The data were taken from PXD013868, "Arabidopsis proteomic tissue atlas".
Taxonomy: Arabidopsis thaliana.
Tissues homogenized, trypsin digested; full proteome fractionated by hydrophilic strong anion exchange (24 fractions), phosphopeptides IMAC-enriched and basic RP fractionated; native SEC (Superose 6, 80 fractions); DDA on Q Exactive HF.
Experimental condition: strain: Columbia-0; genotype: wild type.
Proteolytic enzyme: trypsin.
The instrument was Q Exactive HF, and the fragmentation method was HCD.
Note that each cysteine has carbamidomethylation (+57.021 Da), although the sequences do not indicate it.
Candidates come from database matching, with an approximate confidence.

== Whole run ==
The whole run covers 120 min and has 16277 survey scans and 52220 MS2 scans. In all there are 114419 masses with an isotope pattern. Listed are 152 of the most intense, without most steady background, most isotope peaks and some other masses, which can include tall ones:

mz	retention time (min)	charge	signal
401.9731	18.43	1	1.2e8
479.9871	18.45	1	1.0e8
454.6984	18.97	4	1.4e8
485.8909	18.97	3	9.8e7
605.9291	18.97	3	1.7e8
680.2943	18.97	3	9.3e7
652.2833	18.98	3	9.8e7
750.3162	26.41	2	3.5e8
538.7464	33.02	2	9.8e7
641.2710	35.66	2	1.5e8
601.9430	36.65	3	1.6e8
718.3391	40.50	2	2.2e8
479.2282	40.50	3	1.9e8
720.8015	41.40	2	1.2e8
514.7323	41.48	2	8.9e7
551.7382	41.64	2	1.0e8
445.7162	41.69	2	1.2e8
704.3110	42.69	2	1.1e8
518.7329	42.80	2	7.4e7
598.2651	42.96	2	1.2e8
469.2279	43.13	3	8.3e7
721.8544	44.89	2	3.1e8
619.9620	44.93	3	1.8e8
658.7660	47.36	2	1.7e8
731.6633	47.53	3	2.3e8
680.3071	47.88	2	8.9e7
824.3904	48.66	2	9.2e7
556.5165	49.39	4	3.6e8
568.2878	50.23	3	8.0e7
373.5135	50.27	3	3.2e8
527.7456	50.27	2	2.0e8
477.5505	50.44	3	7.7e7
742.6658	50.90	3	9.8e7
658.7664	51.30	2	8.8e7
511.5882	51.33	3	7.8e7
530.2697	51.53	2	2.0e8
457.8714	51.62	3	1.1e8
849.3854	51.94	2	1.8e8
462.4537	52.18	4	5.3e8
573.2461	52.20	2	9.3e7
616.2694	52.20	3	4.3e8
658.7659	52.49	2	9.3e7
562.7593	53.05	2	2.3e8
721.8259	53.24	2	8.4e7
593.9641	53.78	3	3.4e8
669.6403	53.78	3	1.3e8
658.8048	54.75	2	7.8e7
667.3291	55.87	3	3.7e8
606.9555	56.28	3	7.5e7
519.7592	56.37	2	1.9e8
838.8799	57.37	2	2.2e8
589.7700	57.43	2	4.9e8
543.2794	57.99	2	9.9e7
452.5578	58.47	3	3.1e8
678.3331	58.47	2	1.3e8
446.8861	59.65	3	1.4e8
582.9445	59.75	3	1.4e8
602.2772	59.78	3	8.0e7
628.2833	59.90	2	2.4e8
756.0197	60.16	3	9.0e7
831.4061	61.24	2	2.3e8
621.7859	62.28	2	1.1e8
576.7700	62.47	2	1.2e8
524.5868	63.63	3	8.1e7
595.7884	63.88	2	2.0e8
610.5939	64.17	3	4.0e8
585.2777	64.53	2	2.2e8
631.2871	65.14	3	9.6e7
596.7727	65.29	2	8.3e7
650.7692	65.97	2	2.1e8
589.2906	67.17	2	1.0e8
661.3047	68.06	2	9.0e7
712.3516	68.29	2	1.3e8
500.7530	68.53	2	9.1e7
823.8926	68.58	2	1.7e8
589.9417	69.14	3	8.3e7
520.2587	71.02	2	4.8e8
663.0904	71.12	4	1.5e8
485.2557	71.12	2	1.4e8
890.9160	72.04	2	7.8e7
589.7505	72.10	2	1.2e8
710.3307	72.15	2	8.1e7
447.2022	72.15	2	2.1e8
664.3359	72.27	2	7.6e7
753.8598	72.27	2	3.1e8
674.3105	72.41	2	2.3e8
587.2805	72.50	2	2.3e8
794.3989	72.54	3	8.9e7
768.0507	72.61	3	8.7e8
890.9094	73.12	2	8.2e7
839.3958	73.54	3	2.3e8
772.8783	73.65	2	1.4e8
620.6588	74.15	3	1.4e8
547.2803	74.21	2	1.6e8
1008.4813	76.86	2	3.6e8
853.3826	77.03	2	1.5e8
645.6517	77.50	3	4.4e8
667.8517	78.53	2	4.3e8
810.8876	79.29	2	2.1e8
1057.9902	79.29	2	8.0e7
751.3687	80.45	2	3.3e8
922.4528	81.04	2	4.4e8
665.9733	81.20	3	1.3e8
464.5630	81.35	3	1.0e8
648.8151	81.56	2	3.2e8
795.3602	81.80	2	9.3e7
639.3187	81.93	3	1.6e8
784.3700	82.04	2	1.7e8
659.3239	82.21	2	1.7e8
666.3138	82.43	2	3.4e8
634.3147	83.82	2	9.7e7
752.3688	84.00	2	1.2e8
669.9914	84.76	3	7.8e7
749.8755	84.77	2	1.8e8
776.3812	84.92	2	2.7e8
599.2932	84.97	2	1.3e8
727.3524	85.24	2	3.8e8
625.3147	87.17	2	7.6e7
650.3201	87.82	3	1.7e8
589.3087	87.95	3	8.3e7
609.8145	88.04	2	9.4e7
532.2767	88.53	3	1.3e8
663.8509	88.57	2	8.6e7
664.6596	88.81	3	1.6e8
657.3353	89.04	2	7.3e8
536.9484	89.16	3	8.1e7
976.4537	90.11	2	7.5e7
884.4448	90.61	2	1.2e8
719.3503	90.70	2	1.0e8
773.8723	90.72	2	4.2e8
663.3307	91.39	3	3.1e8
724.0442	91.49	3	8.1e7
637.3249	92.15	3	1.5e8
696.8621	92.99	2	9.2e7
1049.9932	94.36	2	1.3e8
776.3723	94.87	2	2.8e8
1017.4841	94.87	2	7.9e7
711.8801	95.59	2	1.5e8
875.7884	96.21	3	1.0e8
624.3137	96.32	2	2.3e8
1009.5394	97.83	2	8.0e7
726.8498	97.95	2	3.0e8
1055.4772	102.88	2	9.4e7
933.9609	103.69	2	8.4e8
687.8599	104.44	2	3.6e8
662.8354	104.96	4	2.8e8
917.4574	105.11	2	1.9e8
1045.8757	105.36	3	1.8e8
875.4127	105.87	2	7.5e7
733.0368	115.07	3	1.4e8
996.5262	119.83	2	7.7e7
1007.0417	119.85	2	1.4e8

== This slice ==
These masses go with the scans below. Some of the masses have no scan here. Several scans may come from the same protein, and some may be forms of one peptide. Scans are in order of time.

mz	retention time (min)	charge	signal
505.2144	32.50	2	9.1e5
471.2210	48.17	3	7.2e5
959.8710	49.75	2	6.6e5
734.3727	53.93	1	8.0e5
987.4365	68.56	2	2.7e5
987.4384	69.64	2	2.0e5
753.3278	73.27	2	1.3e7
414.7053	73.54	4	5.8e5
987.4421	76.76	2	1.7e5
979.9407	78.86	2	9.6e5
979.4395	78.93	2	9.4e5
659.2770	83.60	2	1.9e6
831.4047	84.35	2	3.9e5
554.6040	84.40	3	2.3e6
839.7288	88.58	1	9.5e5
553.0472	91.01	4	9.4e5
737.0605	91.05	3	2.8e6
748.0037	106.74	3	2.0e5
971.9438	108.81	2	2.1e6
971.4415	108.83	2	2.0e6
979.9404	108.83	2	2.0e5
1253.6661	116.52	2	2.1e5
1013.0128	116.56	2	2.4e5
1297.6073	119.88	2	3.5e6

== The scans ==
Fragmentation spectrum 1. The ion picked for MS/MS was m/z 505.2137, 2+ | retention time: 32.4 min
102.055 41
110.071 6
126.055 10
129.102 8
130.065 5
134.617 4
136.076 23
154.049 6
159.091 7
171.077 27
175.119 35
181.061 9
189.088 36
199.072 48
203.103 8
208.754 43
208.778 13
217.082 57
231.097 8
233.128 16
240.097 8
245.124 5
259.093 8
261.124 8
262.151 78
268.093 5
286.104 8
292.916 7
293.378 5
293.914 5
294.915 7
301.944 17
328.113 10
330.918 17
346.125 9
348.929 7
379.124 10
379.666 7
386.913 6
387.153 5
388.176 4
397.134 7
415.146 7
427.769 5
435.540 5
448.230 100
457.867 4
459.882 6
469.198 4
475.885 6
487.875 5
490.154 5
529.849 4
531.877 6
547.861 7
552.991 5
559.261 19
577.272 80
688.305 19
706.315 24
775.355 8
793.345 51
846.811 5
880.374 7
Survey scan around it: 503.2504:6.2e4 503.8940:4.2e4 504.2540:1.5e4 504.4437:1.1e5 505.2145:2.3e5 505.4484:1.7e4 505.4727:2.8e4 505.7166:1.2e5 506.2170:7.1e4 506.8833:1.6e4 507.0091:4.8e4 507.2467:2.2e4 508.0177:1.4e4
Interpretation: ESSEEWSR - 99%
What each peak is: a1 = 102.055, imm(W) = 159.091, y1 = 175.119, a2 = 189.088, b2-H2O = 199.072, b2 = 217.082, int. EE-CO = 231.097, y2-NH3 = 245.124, int. EE = 259.093, y2 = 262.151, b3-H2O = 286.104, int. SEE-H2O = 328.113, int. SEE = 346.125, y6-H2O++ = 388.176, b4-H2O = 415.146, y3 = 448.230, y4-H2O = 559.261, y4 = 577.272, y5-H2O = 688.305, y5 = 706.315, y6 = 793.345, y7 = 880.374

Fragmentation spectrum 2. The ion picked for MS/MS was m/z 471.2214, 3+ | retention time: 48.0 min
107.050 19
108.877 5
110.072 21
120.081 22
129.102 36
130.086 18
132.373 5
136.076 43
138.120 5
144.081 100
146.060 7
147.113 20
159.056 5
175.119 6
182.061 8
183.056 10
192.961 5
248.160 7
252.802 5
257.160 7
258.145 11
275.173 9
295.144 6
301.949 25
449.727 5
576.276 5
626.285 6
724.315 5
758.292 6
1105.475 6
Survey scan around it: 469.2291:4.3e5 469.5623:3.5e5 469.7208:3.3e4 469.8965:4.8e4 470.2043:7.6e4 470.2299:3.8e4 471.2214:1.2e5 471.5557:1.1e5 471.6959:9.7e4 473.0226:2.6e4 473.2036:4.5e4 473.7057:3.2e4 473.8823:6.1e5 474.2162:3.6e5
Interpretation: unknown

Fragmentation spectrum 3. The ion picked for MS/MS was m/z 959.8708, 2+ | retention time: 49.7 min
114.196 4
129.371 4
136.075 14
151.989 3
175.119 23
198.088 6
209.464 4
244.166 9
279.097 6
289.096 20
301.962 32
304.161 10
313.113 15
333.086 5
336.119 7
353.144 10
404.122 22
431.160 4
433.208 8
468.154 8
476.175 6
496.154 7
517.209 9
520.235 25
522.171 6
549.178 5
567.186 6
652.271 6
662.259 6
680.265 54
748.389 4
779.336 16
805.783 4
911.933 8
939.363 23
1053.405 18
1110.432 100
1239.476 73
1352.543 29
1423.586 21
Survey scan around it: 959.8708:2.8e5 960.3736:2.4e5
Interpretation: YDGCALEGNCVCSEER - 99%
What each peak is: imm(Y) = 136.075, y1 = 175.119, b2 = 279.097, int. GCA = 289.096, y2 = 304.161, int. DGC = 333.086, b3 = 336.119, int. DGCA = 404.122, y3 = 433.208, a4 = 468.154, b4 = 496.154, y4 = 520.235, b5-H2O = 549.178, b5 = 567.186, a6 = 652.271, b6-H2O = 662.259, b6 = 680.265, y6 = 779.336, y7 = 939.363, y8 = 1053.405, y9 = 1110.432, b11 = 1239.476, y11 = 1352.543, y12 = 1423.586

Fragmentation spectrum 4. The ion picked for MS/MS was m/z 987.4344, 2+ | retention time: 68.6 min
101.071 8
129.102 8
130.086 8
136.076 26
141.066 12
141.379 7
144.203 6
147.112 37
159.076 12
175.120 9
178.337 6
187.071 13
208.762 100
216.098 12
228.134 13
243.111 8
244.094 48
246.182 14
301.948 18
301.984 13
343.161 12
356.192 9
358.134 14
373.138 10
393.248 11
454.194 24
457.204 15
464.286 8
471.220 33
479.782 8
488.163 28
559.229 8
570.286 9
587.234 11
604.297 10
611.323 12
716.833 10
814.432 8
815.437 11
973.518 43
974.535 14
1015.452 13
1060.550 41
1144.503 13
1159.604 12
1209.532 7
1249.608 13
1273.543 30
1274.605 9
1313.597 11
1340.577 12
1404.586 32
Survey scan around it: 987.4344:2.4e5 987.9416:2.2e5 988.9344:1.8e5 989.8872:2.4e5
Interpretation: LNQDVMEEM[Oxidation]EQM[Oxidation]AFVK - 99%
What each peak is: imm(Q) = 101.071, y1-H2O = 129.102, y1-NH3 = 130.086, y1 = 147.112, b2 = 228.134, y2 = 246.182, int. QDV = 343.161, b3 = 356.192, int. NQD = 358.134, y3 = 393.248, b4-NH3 = 454.194, int. NQDV = 457.204, y4 = 464.286, b4 = 471.220, b5 = 570.286, y5 = 611.323, y8 = 1015.452, y9 = 1144.503, y10 = 1273.543, y11-CH4SO = 1340.577, y11 = 1404.586

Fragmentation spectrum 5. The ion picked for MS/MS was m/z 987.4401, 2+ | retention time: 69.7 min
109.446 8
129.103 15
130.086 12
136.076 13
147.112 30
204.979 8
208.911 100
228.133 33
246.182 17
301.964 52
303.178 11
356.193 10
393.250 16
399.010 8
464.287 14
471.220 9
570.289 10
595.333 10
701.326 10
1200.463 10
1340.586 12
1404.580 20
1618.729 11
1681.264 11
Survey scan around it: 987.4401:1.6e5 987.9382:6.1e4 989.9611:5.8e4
Same precursor as scan 4. A modification may sit on another residue here, which would move the fragments between the two sites. Recurring here: scan 4's b3, b4, b5, y1, y2, y3, y4 and y11.
Interpretation: LNQDVM[Oxidation]EEM[Oxidation]EQMAFVK - 70% or LNQDVMEEM[Oxidation]EQM[Oxidation]AFVK - 25%
Positional isomers that this scan does not fully resolve.
What each peak is (first sequence): y1-H2O = 129.103, y1-NH3 = 130.086, y1 = 147.112, b2 = 228.133, y2 = 246.182, b3 = 356.193, y3 = 393.250, y4 = 464.287, b4 = 471.220, b5 = 570.289, y5 = 595.333, y11-CH4SO = 1340.586, y11 = 1404.580

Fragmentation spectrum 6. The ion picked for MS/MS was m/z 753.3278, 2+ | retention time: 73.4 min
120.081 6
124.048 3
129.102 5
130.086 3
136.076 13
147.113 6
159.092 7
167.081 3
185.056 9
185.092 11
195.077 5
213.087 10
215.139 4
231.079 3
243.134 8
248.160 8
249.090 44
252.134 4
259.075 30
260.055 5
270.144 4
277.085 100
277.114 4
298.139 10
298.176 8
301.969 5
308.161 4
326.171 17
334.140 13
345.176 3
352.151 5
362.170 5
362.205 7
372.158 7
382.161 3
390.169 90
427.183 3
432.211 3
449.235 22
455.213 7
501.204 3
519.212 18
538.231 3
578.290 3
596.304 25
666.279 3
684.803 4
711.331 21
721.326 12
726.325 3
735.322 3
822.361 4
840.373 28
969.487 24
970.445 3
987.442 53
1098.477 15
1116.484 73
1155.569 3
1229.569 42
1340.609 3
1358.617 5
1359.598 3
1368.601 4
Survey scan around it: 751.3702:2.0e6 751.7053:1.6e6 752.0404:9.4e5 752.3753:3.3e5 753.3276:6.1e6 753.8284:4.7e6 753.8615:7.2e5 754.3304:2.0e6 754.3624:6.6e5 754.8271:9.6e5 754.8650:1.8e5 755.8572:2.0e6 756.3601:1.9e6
Interpretation: M[Oxidation]EIEFEDFSNTK - 99%
What each peak is: imm(F) = 120.081, y1-H2O = 129.102, y1-NH3 = 130.086, y1 = 147.113, b2-CH4SO = 213.087, int. EI-CO = 215.139, int. EI = 243.134, y2 = 248.160, a2 = 249.090, b2-H2O = 259.075, b2 = 277.085, b3-CH4SO = 326.171, y3-NH3 = 345.176, y3 = 362.205, b3-H2O = 372.158, b3 = 390.169, y4-NH3 = 432.211, y4 = 449.235, b4-CH4SO = 455.213, b4-H2O = 501.204, b4 = 519.212, y5-H2O = 578.290, y5 = 596.304, b5 = 666.279, y6 = 711.331, parent-CH4SO++ = 721.326, y7-H2O = 822.361, y7 = 840.373, y8 = 987.442, y9-H2O = 1098.477, y9 = 1116.484, y10 = 1229.569, y11-H2O = 1340.609, y11 = 1358.617
Probably co-isolated: TSYWPVEAEAEPK, charge 2, m/z 753.86; its peaks: b3 = 352.151, b4 = 538.231, y9 = 969.487, y10 = 1155.569

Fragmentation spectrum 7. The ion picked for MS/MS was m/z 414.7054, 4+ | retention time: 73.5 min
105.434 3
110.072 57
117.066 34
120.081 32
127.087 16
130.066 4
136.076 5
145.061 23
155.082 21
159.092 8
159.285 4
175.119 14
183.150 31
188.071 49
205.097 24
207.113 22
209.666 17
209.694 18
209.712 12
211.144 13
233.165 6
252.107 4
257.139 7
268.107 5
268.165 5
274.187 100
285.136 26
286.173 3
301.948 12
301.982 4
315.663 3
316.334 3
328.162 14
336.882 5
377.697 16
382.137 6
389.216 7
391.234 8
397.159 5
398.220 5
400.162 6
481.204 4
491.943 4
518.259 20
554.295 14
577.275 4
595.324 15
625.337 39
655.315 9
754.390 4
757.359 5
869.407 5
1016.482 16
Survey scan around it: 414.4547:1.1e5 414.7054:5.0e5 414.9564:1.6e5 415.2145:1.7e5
Interpretation: SGPLFHFDVHEDVR isolated at M+1 - 99%
What each peak is: imm(H) = 110.072, a2 = 117.066, imm(F) = 120.081, int. GP-CO = 127.087, b2 = 145.061, int. GP = 155.082, y1 = 175.119, int. PL-CO = 183.150, int. PL = 211.144, int. FH-CO = 257.139, int. GPL = 268.165, y2 = 274.187, int. FH = 285.136, y5++ = 328.162, y6++ = 377.697, int. HED = 382.137, y3 = 389.216, int. LFH = 398.220, int. HFD = 400.162, int. DVHE = 481.204, y4 = 518.259, y9++ = 577.275, y5 = 655.315, y6 = 754.390, y7 = 869.407, y8 = 1016.482

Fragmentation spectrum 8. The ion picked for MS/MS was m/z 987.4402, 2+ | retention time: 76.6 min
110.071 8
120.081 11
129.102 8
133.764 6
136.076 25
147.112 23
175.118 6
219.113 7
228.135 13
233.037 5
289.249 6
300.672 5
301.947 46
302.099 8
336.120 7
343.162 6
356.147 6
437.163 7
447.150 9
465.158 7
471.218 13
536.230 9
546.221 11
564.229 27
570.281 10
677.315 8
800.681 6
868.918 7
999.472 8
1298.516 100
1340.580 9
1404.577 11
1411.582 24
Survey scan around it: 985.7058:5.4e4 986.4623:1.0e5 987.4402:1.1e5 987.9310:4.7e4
Interpretation: LNQDVM[Oxidation]EEMEQM[Oxidation]AFVK - 40% or LNQDVM[Oxidation]EEM[Oxidation]EQMAFVK - 35% or LNQDVMEEM[Oxidation]EQM[Oxidation]AFVK - 15%
Positional isomers that this scan does not fully resolve.
What each peak is (first sequence): imm(F) = 120.081, y1-H2O = 129.102, y1 = 147.112, b2 = 228.135, b4 = 471.218, b5 = 570.281, y8 = 999.472, y11-CH4SO = 1340.580, y11 = 1404.577
Probably co-isolated: EGDYVIPTFNGECGECK, charge 2, m/z 987.92; its peaks: b3 = 302.099, b4 = 465.158, b5 = 564.229, b6 = 677.315, y11 = 1298.516, y12 = 1411.582

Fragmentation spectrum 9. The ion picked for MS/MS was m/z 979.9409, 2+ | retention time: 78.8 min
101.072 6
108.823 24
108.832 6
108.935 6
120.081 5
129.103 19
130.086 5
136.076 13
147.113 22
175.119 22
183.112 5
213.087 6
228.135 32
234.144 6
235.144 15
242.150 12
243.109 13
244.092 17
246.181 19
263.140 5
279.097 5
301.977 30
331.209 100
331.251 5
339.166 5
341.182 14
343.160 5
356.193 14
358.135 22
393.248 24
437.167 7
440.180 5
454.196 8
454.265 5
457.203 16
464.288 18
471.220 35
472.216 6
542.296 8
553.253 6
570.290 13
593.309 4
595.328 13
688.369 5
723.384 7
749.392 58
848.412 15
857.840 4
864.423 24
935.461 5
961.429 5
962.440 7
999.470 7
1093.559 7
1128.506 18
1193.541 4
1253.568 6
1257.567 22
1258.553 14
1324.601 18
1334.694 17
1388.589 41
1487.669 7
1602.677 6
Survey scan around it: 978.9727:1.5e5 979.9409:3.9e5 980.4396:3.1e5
Interpretation: LNQDVMEEM[Oxidation]EQMAFVK isolated at M+1 - 99%
What each peak is: imm(Q) = 101.072, imm(F) = 120.081, y1-H2O = 129.103, y1-NH3 = 130.086, y1 = 147.113, b2 = 228.135, y2 = 246.181, b3-NH3 = 339.166, int. QDV = 343.160, b3 = 356.193, int. NQD = 358.135, y3 = 393.248, b4-NH3 = 454.196, int. NQDV = 457.203, y4 = 464.288, b4 = 471.220, a5 = 542.296, b5 = 570.290, y5 = 595.328, y6 = 723.384, y8-CH4SO = 935.461, y8 = 999.470, y9 = 1128.506, y10 = 1257.567, y11-CH4SO = 1324.601, y11 = 1388.589, y12 = 1487.669, y13 = 1602.677

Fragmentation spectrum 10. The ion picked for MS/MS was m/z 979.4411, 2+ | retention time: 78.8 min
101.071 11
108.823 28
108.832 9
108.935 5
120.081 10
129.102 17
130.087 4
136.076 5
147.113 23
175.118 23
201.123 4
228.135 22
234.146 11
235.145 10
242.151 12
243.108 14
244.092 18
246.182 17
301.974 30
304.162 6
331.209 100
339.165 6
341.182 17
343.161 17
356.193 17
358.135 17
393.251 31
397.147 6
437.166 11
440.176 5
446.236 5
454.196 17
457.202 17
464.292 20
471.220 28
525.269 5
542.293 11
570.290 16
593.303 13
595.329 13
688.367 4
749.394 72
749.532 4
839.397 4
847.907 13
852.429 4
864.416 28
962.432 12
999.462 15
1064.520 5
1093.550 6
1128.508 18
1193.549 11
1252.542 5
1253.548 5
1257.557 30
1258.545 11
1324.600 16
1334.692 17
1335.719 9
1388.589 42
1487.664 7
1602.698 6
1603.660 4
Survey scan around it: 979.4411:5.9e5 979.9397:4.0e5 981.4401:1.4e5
Relative to scan 4, this peptide measures about 15.99 Da lighter. Shared peaks include scan 4's b2, b3, b4, b5, y1, y2, y3 and y4. Shifted by that mass: that scan's y5 to 595.329, y8 to 999.462, y9 to 1128.508, y10 to 1257.557, y11 to 1388.589.
Interpretation: LNQDVMEEM[Oxidation]EQMAFVK - 99%
What each peak is: imm(Q) = 101.071, imm(F) = 120.081, y1-H2O = 129.102, y1-NH3 = 130.087, y1 = 147.113, b2 = 228.135, y2 = 246.182, b3-NH3 = 339.165, int. QDV = 343.161, b3 = 356.193, int. NQD = 358.135, y3 = 393.251, b4-NH3 = 454.196, int. NQDV = 457.202, y4 = 464.292, b4 = 471.220, a5 = 542.293, b5 = 570.290, y5 = 595.329, y7 = 852.429, y8 = 999.462, y9 = 1128.508, y10-CH4SO = 1193.549, y10 = 1257.557, y11-CH4SO = 1324.600, y11 = 1388.589, y12 = 1487.664, y13 = 1602.698

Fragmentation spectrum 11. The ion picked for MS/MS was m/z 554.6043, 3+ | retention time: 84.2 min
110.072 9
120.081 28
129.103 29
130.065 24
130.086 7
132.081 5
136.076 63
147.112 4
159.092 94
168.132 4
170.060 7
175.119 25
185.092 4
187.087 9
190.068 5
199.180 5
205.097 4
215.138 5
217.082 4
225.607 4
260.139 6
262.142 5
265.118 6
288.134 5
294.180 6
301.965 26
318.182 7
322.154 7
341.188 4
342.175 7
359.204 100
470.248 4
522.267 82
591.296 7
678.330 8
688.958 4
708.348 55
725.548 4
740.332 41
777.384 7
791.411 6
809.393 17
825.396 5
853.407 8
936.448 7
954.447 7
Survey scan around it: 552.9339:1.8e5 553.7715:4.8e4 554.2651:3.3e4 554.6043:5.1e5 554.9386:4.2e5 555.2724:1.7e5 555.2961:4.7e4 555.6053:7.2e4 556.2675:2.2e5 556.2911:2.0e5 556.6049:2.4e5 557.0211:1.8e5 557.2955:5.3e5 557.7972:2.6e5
Interpretation: KYEFGDITWYPSR - 99%
What each peak is: imm(F) = 120.081, imm(Y) = 136.076, imm(W) = 159.092, y1 = 175.119, int. PS = 185.092, int. FG = 205.097, int. IT = 215.138, int. TW-CO = 260.139, int. TW = 288.134, y3-NH3 = 342.175, y3 = 359.204, y4 = 522.267, y5 = 708.348, b6 = 740.332, y6 = 809.393, b7 = 853.407, b8-H2O = 936.448, b8 = 954.447

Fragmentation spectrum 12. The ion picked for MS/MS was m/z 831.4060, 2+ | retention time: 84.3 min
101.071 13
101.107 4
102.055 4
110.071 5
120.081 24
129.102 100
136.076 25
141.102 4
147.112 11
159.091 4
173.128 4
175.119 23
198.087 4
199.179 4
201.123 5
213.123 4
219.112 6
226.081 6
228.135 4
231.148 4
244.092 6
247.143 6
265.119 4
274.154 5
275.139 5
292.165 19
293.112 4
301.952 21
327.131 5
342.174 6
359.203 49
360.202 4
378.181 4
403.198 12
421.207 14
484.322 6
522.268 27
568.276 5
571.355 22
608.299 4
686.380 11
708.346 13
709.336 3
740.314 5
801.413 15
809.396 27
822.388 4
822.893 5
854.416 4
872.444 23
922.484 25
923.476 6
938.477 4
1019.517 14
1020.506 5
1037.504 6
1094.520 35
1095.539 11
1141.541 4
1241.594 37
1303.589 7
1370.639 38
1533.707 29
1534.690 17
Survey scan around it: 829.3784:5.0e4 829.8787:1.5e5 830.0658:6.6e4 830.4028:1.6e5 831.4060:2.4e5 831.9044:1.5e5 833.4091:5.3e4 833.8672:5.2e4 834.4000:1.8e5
Same neutral mass as scan 11, in a different charge state and at about the same time. The peaks in common include that scan's y1, y3, y4, y5 and y6.
Interpretation: KYEFGDITWYPSR - 99%
What each peak is: a1 = 101.107, imm(E) = 102.055, imm(F) = 120.081, imm(Y) = 136.076, imm(W) = 159.091, y1 = 175.119, int. YE-CO = 265.119, b2-H2O = 274.154, b2-NH3 = 275.139, b2 = 292.165, int. YE = 293.112, y3-NH3 = 342.174, y3 = 359.203, b3-H2O = 403.198, b3 = 421.207, y4 = 522.268, b4 = 568.276, y5 = 708.346, y6 = 809.396, parent-H2O++ = 822.388, parent-NH3++ = 822.893, y7 = 922.484, y8 = 1037.504, y9 = 1094.520, y10 = 1241.594, b10 = 1303.589, y11 = 1370.639, y12 = 1533.707

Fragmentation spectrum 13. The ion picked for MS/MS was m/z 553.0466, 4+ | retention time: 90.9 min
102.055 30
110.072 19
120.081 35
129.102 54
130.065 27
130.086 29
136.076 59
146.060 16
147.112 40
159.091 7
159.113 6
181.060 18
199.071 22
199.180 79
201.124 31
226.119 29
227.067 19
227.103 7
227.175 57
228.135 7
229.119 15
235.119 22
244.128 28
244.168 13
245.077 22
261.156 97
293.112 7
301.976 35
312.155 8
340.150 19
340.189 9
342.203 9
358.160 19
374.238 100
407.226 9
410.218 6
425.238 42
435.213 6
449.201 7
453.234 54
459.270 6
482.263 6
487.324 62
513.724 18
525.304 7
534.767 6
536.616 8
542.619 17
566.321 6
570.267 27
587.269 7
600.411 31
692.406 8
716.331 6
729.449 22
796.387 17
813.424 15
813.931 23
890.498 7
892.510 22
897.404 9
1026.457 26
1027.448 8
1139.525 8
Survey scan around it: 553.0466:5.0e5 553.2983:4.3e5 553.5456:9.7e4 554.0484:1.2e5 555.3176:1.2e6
Interpretation: EDLIIPHQHSFYELIINK - 99%
What each peak is: a1 = 102.055, imm(H) = 110.072, imm(F) = 120.081, y1-H2O = 129.102, y1-NH3 = 130.086, imm(Y) = 136.076, y1 = 147.112, int. LI-CO = 199.180, int. DL-CO = 201.124, b2-H2O = 227.067, int. LI = 227.175, int. IN = 228.135, int. DL = 229.119, int. PH = 235.119, y2-NH3 = 244.128, y4++ = 244.168, b2 = 245.077, y2 = 261.156, int. YE = 293.112, b3-H2O = 340.150, int. DLI = 342.203, b3 = 358.160, y3 = 374.238, b4-H2O = 453.234, y4 = 487.324, y13+++ = 542.619, b5-H2O = 566.321, int. PHQHS = 587.269, y5 = 600.411, y6 = 729.449, b13-H2O++ = 796.387, y13++ = 813.424, y13++ iso1 = 813.931, y7 = 892.510

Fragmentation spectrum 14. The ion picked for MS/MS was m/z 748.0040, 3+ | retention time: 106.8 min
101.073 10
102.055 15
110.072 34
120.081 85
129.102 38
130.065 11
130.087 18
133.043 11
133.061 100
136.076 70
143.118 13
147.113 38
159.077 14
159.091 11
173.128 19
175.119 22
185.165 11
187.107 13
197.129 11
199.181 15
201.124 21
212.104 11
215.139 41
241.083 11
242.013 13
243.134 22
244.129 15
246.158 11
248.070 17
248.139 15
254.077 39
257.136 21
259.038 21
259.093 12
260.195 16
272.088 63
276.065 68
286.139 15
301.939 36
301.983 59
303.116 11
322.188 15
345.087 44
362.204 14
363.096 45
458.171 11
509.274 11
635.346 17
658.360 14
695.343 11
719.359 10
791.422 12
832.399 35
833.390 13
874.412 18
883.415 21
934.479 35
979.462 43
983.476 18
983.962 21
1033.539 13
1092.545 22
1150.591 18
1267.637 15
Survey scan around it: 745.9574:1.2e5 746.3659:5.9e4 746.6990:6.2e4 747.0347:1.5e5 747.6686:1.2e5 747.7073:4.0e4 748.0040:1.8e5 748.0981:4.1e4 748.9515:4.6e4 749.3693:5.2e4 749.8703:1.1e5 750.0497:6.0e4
Interpretation: DCSLEEACAIIFHADFASGK isolated at M+1 - 99%
What each peak is: imm(E) = 102.055, imm(H) = 110.072, imm(F) = 120.081, y1-H2O = 129.102, y1-NH3 = 130.087, imm(C(cam)) = 133.043, y1 = 147.113, y2-NH3 = 187.107, a2 = 248.070, b2 = 276.065, b3-H2O = 345.087, y4 = 362.204, b3 = 363.096, b4-H2O = 458.171, y5 = 509.274, y7 = 695.343, y8 = 832.399, y16-H2O++ = 874.412, y16++ = 883.415, y9 = 979.462, y18++ = 983.476, y10 = 1092.545

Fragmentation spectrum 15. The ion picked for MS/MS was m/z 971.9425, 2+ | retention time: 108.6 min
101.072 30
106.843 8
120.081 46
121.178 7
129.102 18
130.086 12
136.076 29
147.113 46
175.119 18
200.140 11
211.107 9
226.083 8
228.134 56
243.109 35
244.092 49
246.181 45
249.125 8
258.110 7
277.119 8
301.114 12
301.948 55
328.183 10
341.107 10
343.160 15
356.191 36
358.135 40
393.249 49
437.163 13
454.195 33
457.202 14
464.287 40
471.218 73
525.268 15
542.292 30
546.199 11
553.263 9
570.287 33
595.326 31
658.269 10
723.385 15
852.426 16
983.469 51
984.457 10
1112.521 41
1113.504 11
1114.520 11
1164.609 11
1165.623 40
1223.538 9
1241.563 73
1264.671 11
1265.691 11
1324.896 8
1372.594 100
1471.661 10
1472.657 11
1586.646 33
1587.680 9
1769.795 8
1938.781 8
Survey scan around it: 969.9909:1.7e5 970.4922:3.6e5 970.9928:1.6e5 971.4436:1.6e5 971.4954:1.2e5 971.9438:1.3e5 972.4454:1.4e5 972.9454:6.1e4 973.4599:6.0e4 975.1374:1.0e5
Interpretation: LNQDVMEEMEQMAFVK isolated at M+1 - 99%
What each peak is: imm(Q) = 101.072, imm(F) = 120.081, y1-H2O = 129.102, y1-NH3 = 130.086, y1 = 147.113, a2 = 200.140, b2-NH3 = 211.107, b2 = 228.134, int. NQ = 243.109, int. QD = 244.092, y2 = 246.181, int. EQ = 258.110, int. QDV = 343.160, b3 = 356.191, int. NQD = 358.135, y3 = 393.249, b4-NH3 = 454.195, int. NQDV = 457.202, y4 = 464.287, b4 = 471.218, a5 = 542.292, b5-NH3 = 553.263, b5 = 570.287, y5 = 595.326, y6 = 723.385, y7 = 852.426, y8 = 983.469, y10-H2O = 1223.538, y10 = 1241.563, y11 = 1372.594, y12 = 1471.661, y12 iso1 = 1472.657

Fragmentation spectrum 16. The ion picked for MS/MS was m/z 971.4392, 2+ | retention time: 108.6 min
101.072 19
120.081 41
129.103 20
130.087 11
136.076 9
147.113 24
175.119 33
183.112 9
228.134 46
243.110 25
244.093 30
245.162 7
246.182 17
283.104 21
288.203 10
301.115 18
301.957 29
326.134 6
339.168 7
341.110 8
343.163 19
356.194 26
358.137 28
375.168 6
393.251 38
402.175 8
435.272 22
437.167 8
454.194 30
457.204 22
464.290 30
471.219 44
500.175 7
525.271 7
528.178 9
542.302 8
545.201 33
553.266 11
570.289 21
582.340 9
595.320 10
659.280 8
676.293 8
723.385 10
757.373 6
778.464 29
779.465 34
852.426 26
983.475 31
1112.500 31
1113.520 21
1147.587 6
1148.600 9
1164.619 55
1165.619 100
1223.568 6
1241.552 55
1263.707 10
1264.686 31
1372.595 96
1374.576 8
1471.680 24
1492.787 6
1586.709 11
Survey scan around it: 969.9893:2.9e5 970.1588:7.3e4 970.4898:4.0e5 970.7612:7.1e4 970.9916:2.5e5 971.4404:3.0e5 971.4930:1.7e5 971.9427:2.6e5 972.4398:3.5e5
Against scan 10, this peptide measures about 16.00 Da lighter. Shared peaks include that scan's b4, b5, y1, y2, y3, y4, y5 and y7. Shifted by that mass: that scan's y8 to 983.475, y9 to 1112.500, y10 to 1241.552, y11 to 1372.595, y12 to 1471.680.
Interpretation: LNQDVMEEMEQMAFVK - 99%
What each peak is: imm(Q) = 101.072, imm(F) = 120.081, y1-H2O = 129.103, y1-NH3 = 130.087, y1 = 147.113, b2 = 228.134, int. NQ = 243.110, int. QD = 244.093, y2 = 246.182, b3-NH3 = 339.168, int. QDV = 343.163, b3 = 356.194, int. NQD = 358.137, y3 = 393.251, b4-NH3 = 454.194, int. NQDV = 457.204, y4 = 464.290, b4 = 471.219, b5-NH3 = 553.266, b5 = 570.289, y5 = 595.320, y6 = 723.385, y7 = 852.426, y8 = 983.475, y9 = 1112.500, y10-H2O = 1223.568, y10 = 1241.552, y11 = 1372.595, y12 = 1471.680, y13 = 1586.709

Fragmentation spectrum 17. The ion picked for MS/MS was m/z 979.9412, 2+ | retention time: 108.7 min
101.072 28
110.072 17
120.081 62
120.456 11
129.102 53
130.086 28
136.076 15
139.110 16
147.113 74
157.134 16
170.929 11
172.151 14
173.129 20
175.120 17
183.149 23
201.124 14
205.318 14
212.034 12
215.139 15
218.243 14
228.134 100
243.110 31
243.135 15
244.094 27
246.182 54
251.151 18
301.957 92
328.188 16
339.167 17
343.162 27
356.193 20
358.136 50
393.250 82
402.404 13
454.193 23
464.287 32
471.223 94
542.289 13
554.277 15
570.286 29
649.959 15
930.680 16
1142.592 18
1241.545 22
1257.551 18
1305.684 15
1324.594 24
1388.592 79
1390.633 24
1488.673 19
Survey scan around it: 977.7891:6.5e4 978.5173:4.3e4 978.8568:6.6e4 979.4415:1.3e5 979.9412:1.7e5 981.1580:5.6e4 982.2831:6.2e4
Interpretation: LNQDVMEEM[Oxidation]EQMAFVK isolated at M+1 - 75% or LNQDVMEEMEQM[Oxidation]AFVK isolated at M+1 - 20%
Positional isomers that this scan does not fully resolve.
What each peak is (first sequence): imm(Q) = 101.072, imm(F) = 120.081, y1-H2O = 129.102, y1-NH3 = 130.086, y1 = 147.113, b2 = 228.134, int. NQ = 243.110, int. QD = 244.094, y2 = 246.182, b3-NH3 = 339.167, int. QDV = 343.162, b3 = 356.193, int. NQD = 358.136, y3 = 393.250, b4-NH3 = 454.193, y4 = 464.287, b4 = 471.223, b5 = 570.286, y10 = 1257.551, y11-CH4SO = 1324.594, y11 = 1388.592

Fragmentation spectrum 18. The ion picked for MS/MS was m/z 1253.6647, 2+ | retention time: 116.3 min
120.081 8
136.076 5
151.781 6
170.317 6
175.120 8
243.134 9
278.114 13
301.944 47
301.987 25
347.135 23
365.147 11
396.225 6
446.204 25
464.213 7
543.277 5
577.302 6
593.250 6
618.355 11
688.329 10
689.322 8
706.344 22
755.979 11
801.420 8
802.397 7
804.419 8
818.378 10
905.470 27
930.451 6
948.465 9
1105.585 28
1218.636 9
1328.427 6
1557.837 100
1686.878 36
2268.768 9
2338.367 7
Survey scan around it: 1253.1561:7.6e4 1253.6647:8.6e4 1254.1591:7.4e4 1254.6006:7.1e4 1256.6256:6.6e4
Interpretation: YNSVIEIEPELLTVTADSGVSLR isolated at M+1 - 99%
What each peak is: imm(Y) = 136.076, y1 = 175.120, int. IE = 243.134, b2 = 278.114, b3-H2O = 347.135, b3 = 365.147, b4-H2O = 446.204, b4 = 464.213, b5 = 577.302, y6 = 618.355, b6-H2O = 688.329, b6-NH3 = 689.322, b6 = 706.344, b7-H2O = 801.420, b7-NH3 = 802.397, y8 = 804.419, y9 = 905.470, b8-H2O = 930.451, b8 = 948.465, y11 = 1105.585, y15 = 1557.837, y16 = 1686.878

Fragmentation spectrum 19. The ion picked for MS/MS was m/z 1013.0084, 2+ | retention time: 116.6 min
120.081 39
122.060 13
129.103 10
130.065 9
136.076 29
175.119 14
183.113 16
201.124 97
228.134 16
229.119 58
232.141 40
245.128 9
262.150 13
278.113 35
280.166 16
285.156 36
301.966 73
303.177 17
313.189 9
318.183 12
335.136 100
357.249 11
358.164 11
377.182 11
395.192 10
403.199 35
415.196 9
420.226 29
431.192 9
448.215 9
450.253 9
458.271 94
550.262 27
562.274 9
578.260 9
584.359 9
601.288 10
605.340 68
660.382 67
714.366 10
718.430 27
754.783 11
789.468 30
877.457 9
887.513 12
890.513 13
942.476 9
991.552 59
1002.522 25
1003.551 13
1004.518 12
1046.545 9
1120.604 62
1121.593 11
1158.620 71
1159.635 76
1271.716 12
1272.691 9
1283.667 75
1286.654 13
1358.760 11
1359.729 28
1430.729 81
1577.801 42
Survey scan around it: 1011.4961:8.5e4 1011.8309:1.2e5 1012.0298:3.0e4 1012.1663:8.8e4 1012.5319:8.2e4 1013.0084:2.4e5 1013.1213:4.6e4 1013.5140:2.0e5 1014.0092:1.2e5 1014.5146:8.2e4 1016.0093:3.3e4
Interpretation: YNGLFFYETTAIFPVSR - 99%
What each peak is: imm(F) = 120.081, imm(Y) = 136.076, y1 = 175.119, y2-NH3 = 245.128, y2 = 262.150, b2 = 278.113, int. NGL = 285.156, int. GLF = 318.183, b3 = 335.136, a4 = 420.226, b4-NH3 = 431.192, b4 = 448.215, y4 = 458.271, b5-NH3 = 578.260, y5 = 605.340, y6 = 718.430, y7 = 789.468, y8 = 890.513, y9 = 991.552, y10 = 1120.604, y11 = 1283.667, y12 = 1430.729, y13 = 1577.801

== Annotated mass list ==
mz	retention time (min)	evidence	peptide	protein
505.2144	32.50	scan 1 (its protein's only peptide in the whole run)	ESSEEWSR	NUA (rests on one peptide)
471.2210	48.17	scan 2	unknown	-
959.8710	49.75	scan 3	YDGCALEGNCVCSEER	GULLO3
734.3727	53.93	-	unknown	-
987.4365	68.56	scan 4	LNQDVMEEM[Oxidation]EQM[Oxidation]AFVK	GULLO3
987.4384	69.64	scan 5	LNQDVM[Oxidation]EEM[Oxidation]EQMAFVK (site uncertain)	GULLO3
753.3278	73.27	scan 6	M[Oxidation]EIEFEDFSNTK	MATH domain-containing protein (A0A178VE46)
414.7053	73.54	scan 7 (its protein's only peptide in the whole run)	SGPLFHFDVHEDVR isolated at M+1	XCT (rests on one peptide)
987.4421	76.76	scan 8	LNQDVM[Oxidation]EEMEQM[Oxidation]AFVK (site uncertain)	GULLO3
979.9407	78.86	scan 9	LNQDVMEEM[Oxidation]EQMAFVK isolated at M+1	GULLO3
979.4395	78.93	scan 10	LNQDVMEEM[Oxidation]EQMAFVK	GULLO3
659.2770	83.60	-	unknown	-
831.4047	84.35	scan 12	KYEFGDITWYPSR	GULLO3
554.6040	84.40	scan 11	KYEFGDITWYPSR	GULLO3
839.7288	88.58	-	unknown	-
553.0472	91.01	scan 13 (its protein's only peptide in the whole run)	EDLIIPHQHSFYELIINK	XCT (rests on one peptide)
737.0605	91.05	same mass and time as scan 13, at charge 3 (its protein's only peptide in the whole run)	EDLIIPHQHSFYELIINK	XCT (rests on one peptide)
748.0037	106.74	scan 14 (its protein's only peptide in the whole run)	DCSLEEACAIIFHADFASGK isolated at M+1	MMS19 (rests on one peptide)
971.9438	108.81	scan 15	LNQDVMEEMEQMAFVK isolated at M+1	GULLO3
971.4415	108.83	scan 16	LNQDVMEEMEQMAFVK	GULLO3
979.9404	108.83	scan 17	LNQDVMEEM[Oxidation]EQMAFVK isolated at M+1 (site uncertain)	GULLO3
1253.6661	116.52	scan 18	YNSVIEIEPELLTVTADSGVSLR isolated at M+1	GULLO3
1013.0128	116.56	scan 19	YNGLFFYETTAIFPVSR	GULLO3
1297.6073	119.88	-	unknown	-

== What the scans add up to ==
- Scans 3, 4, 5, 8, 9, 10, 11, 12, 15, 16, 17, 18 and 19: 5 peptides of L-gulonolactone oxidase 3 (GULLO3, Q9LYD8). These scans cover residues 110-132, 258-270, 384-400, 464-479 and 538-553 of its 585 residues.
- Scans 7 and 13: 2 peptides of Protein XAP5 CIRCADIAN TIMEKEEPER (XCT, Q8H110). These scans cover residues 250-267 and 272-285 of its 337 residues.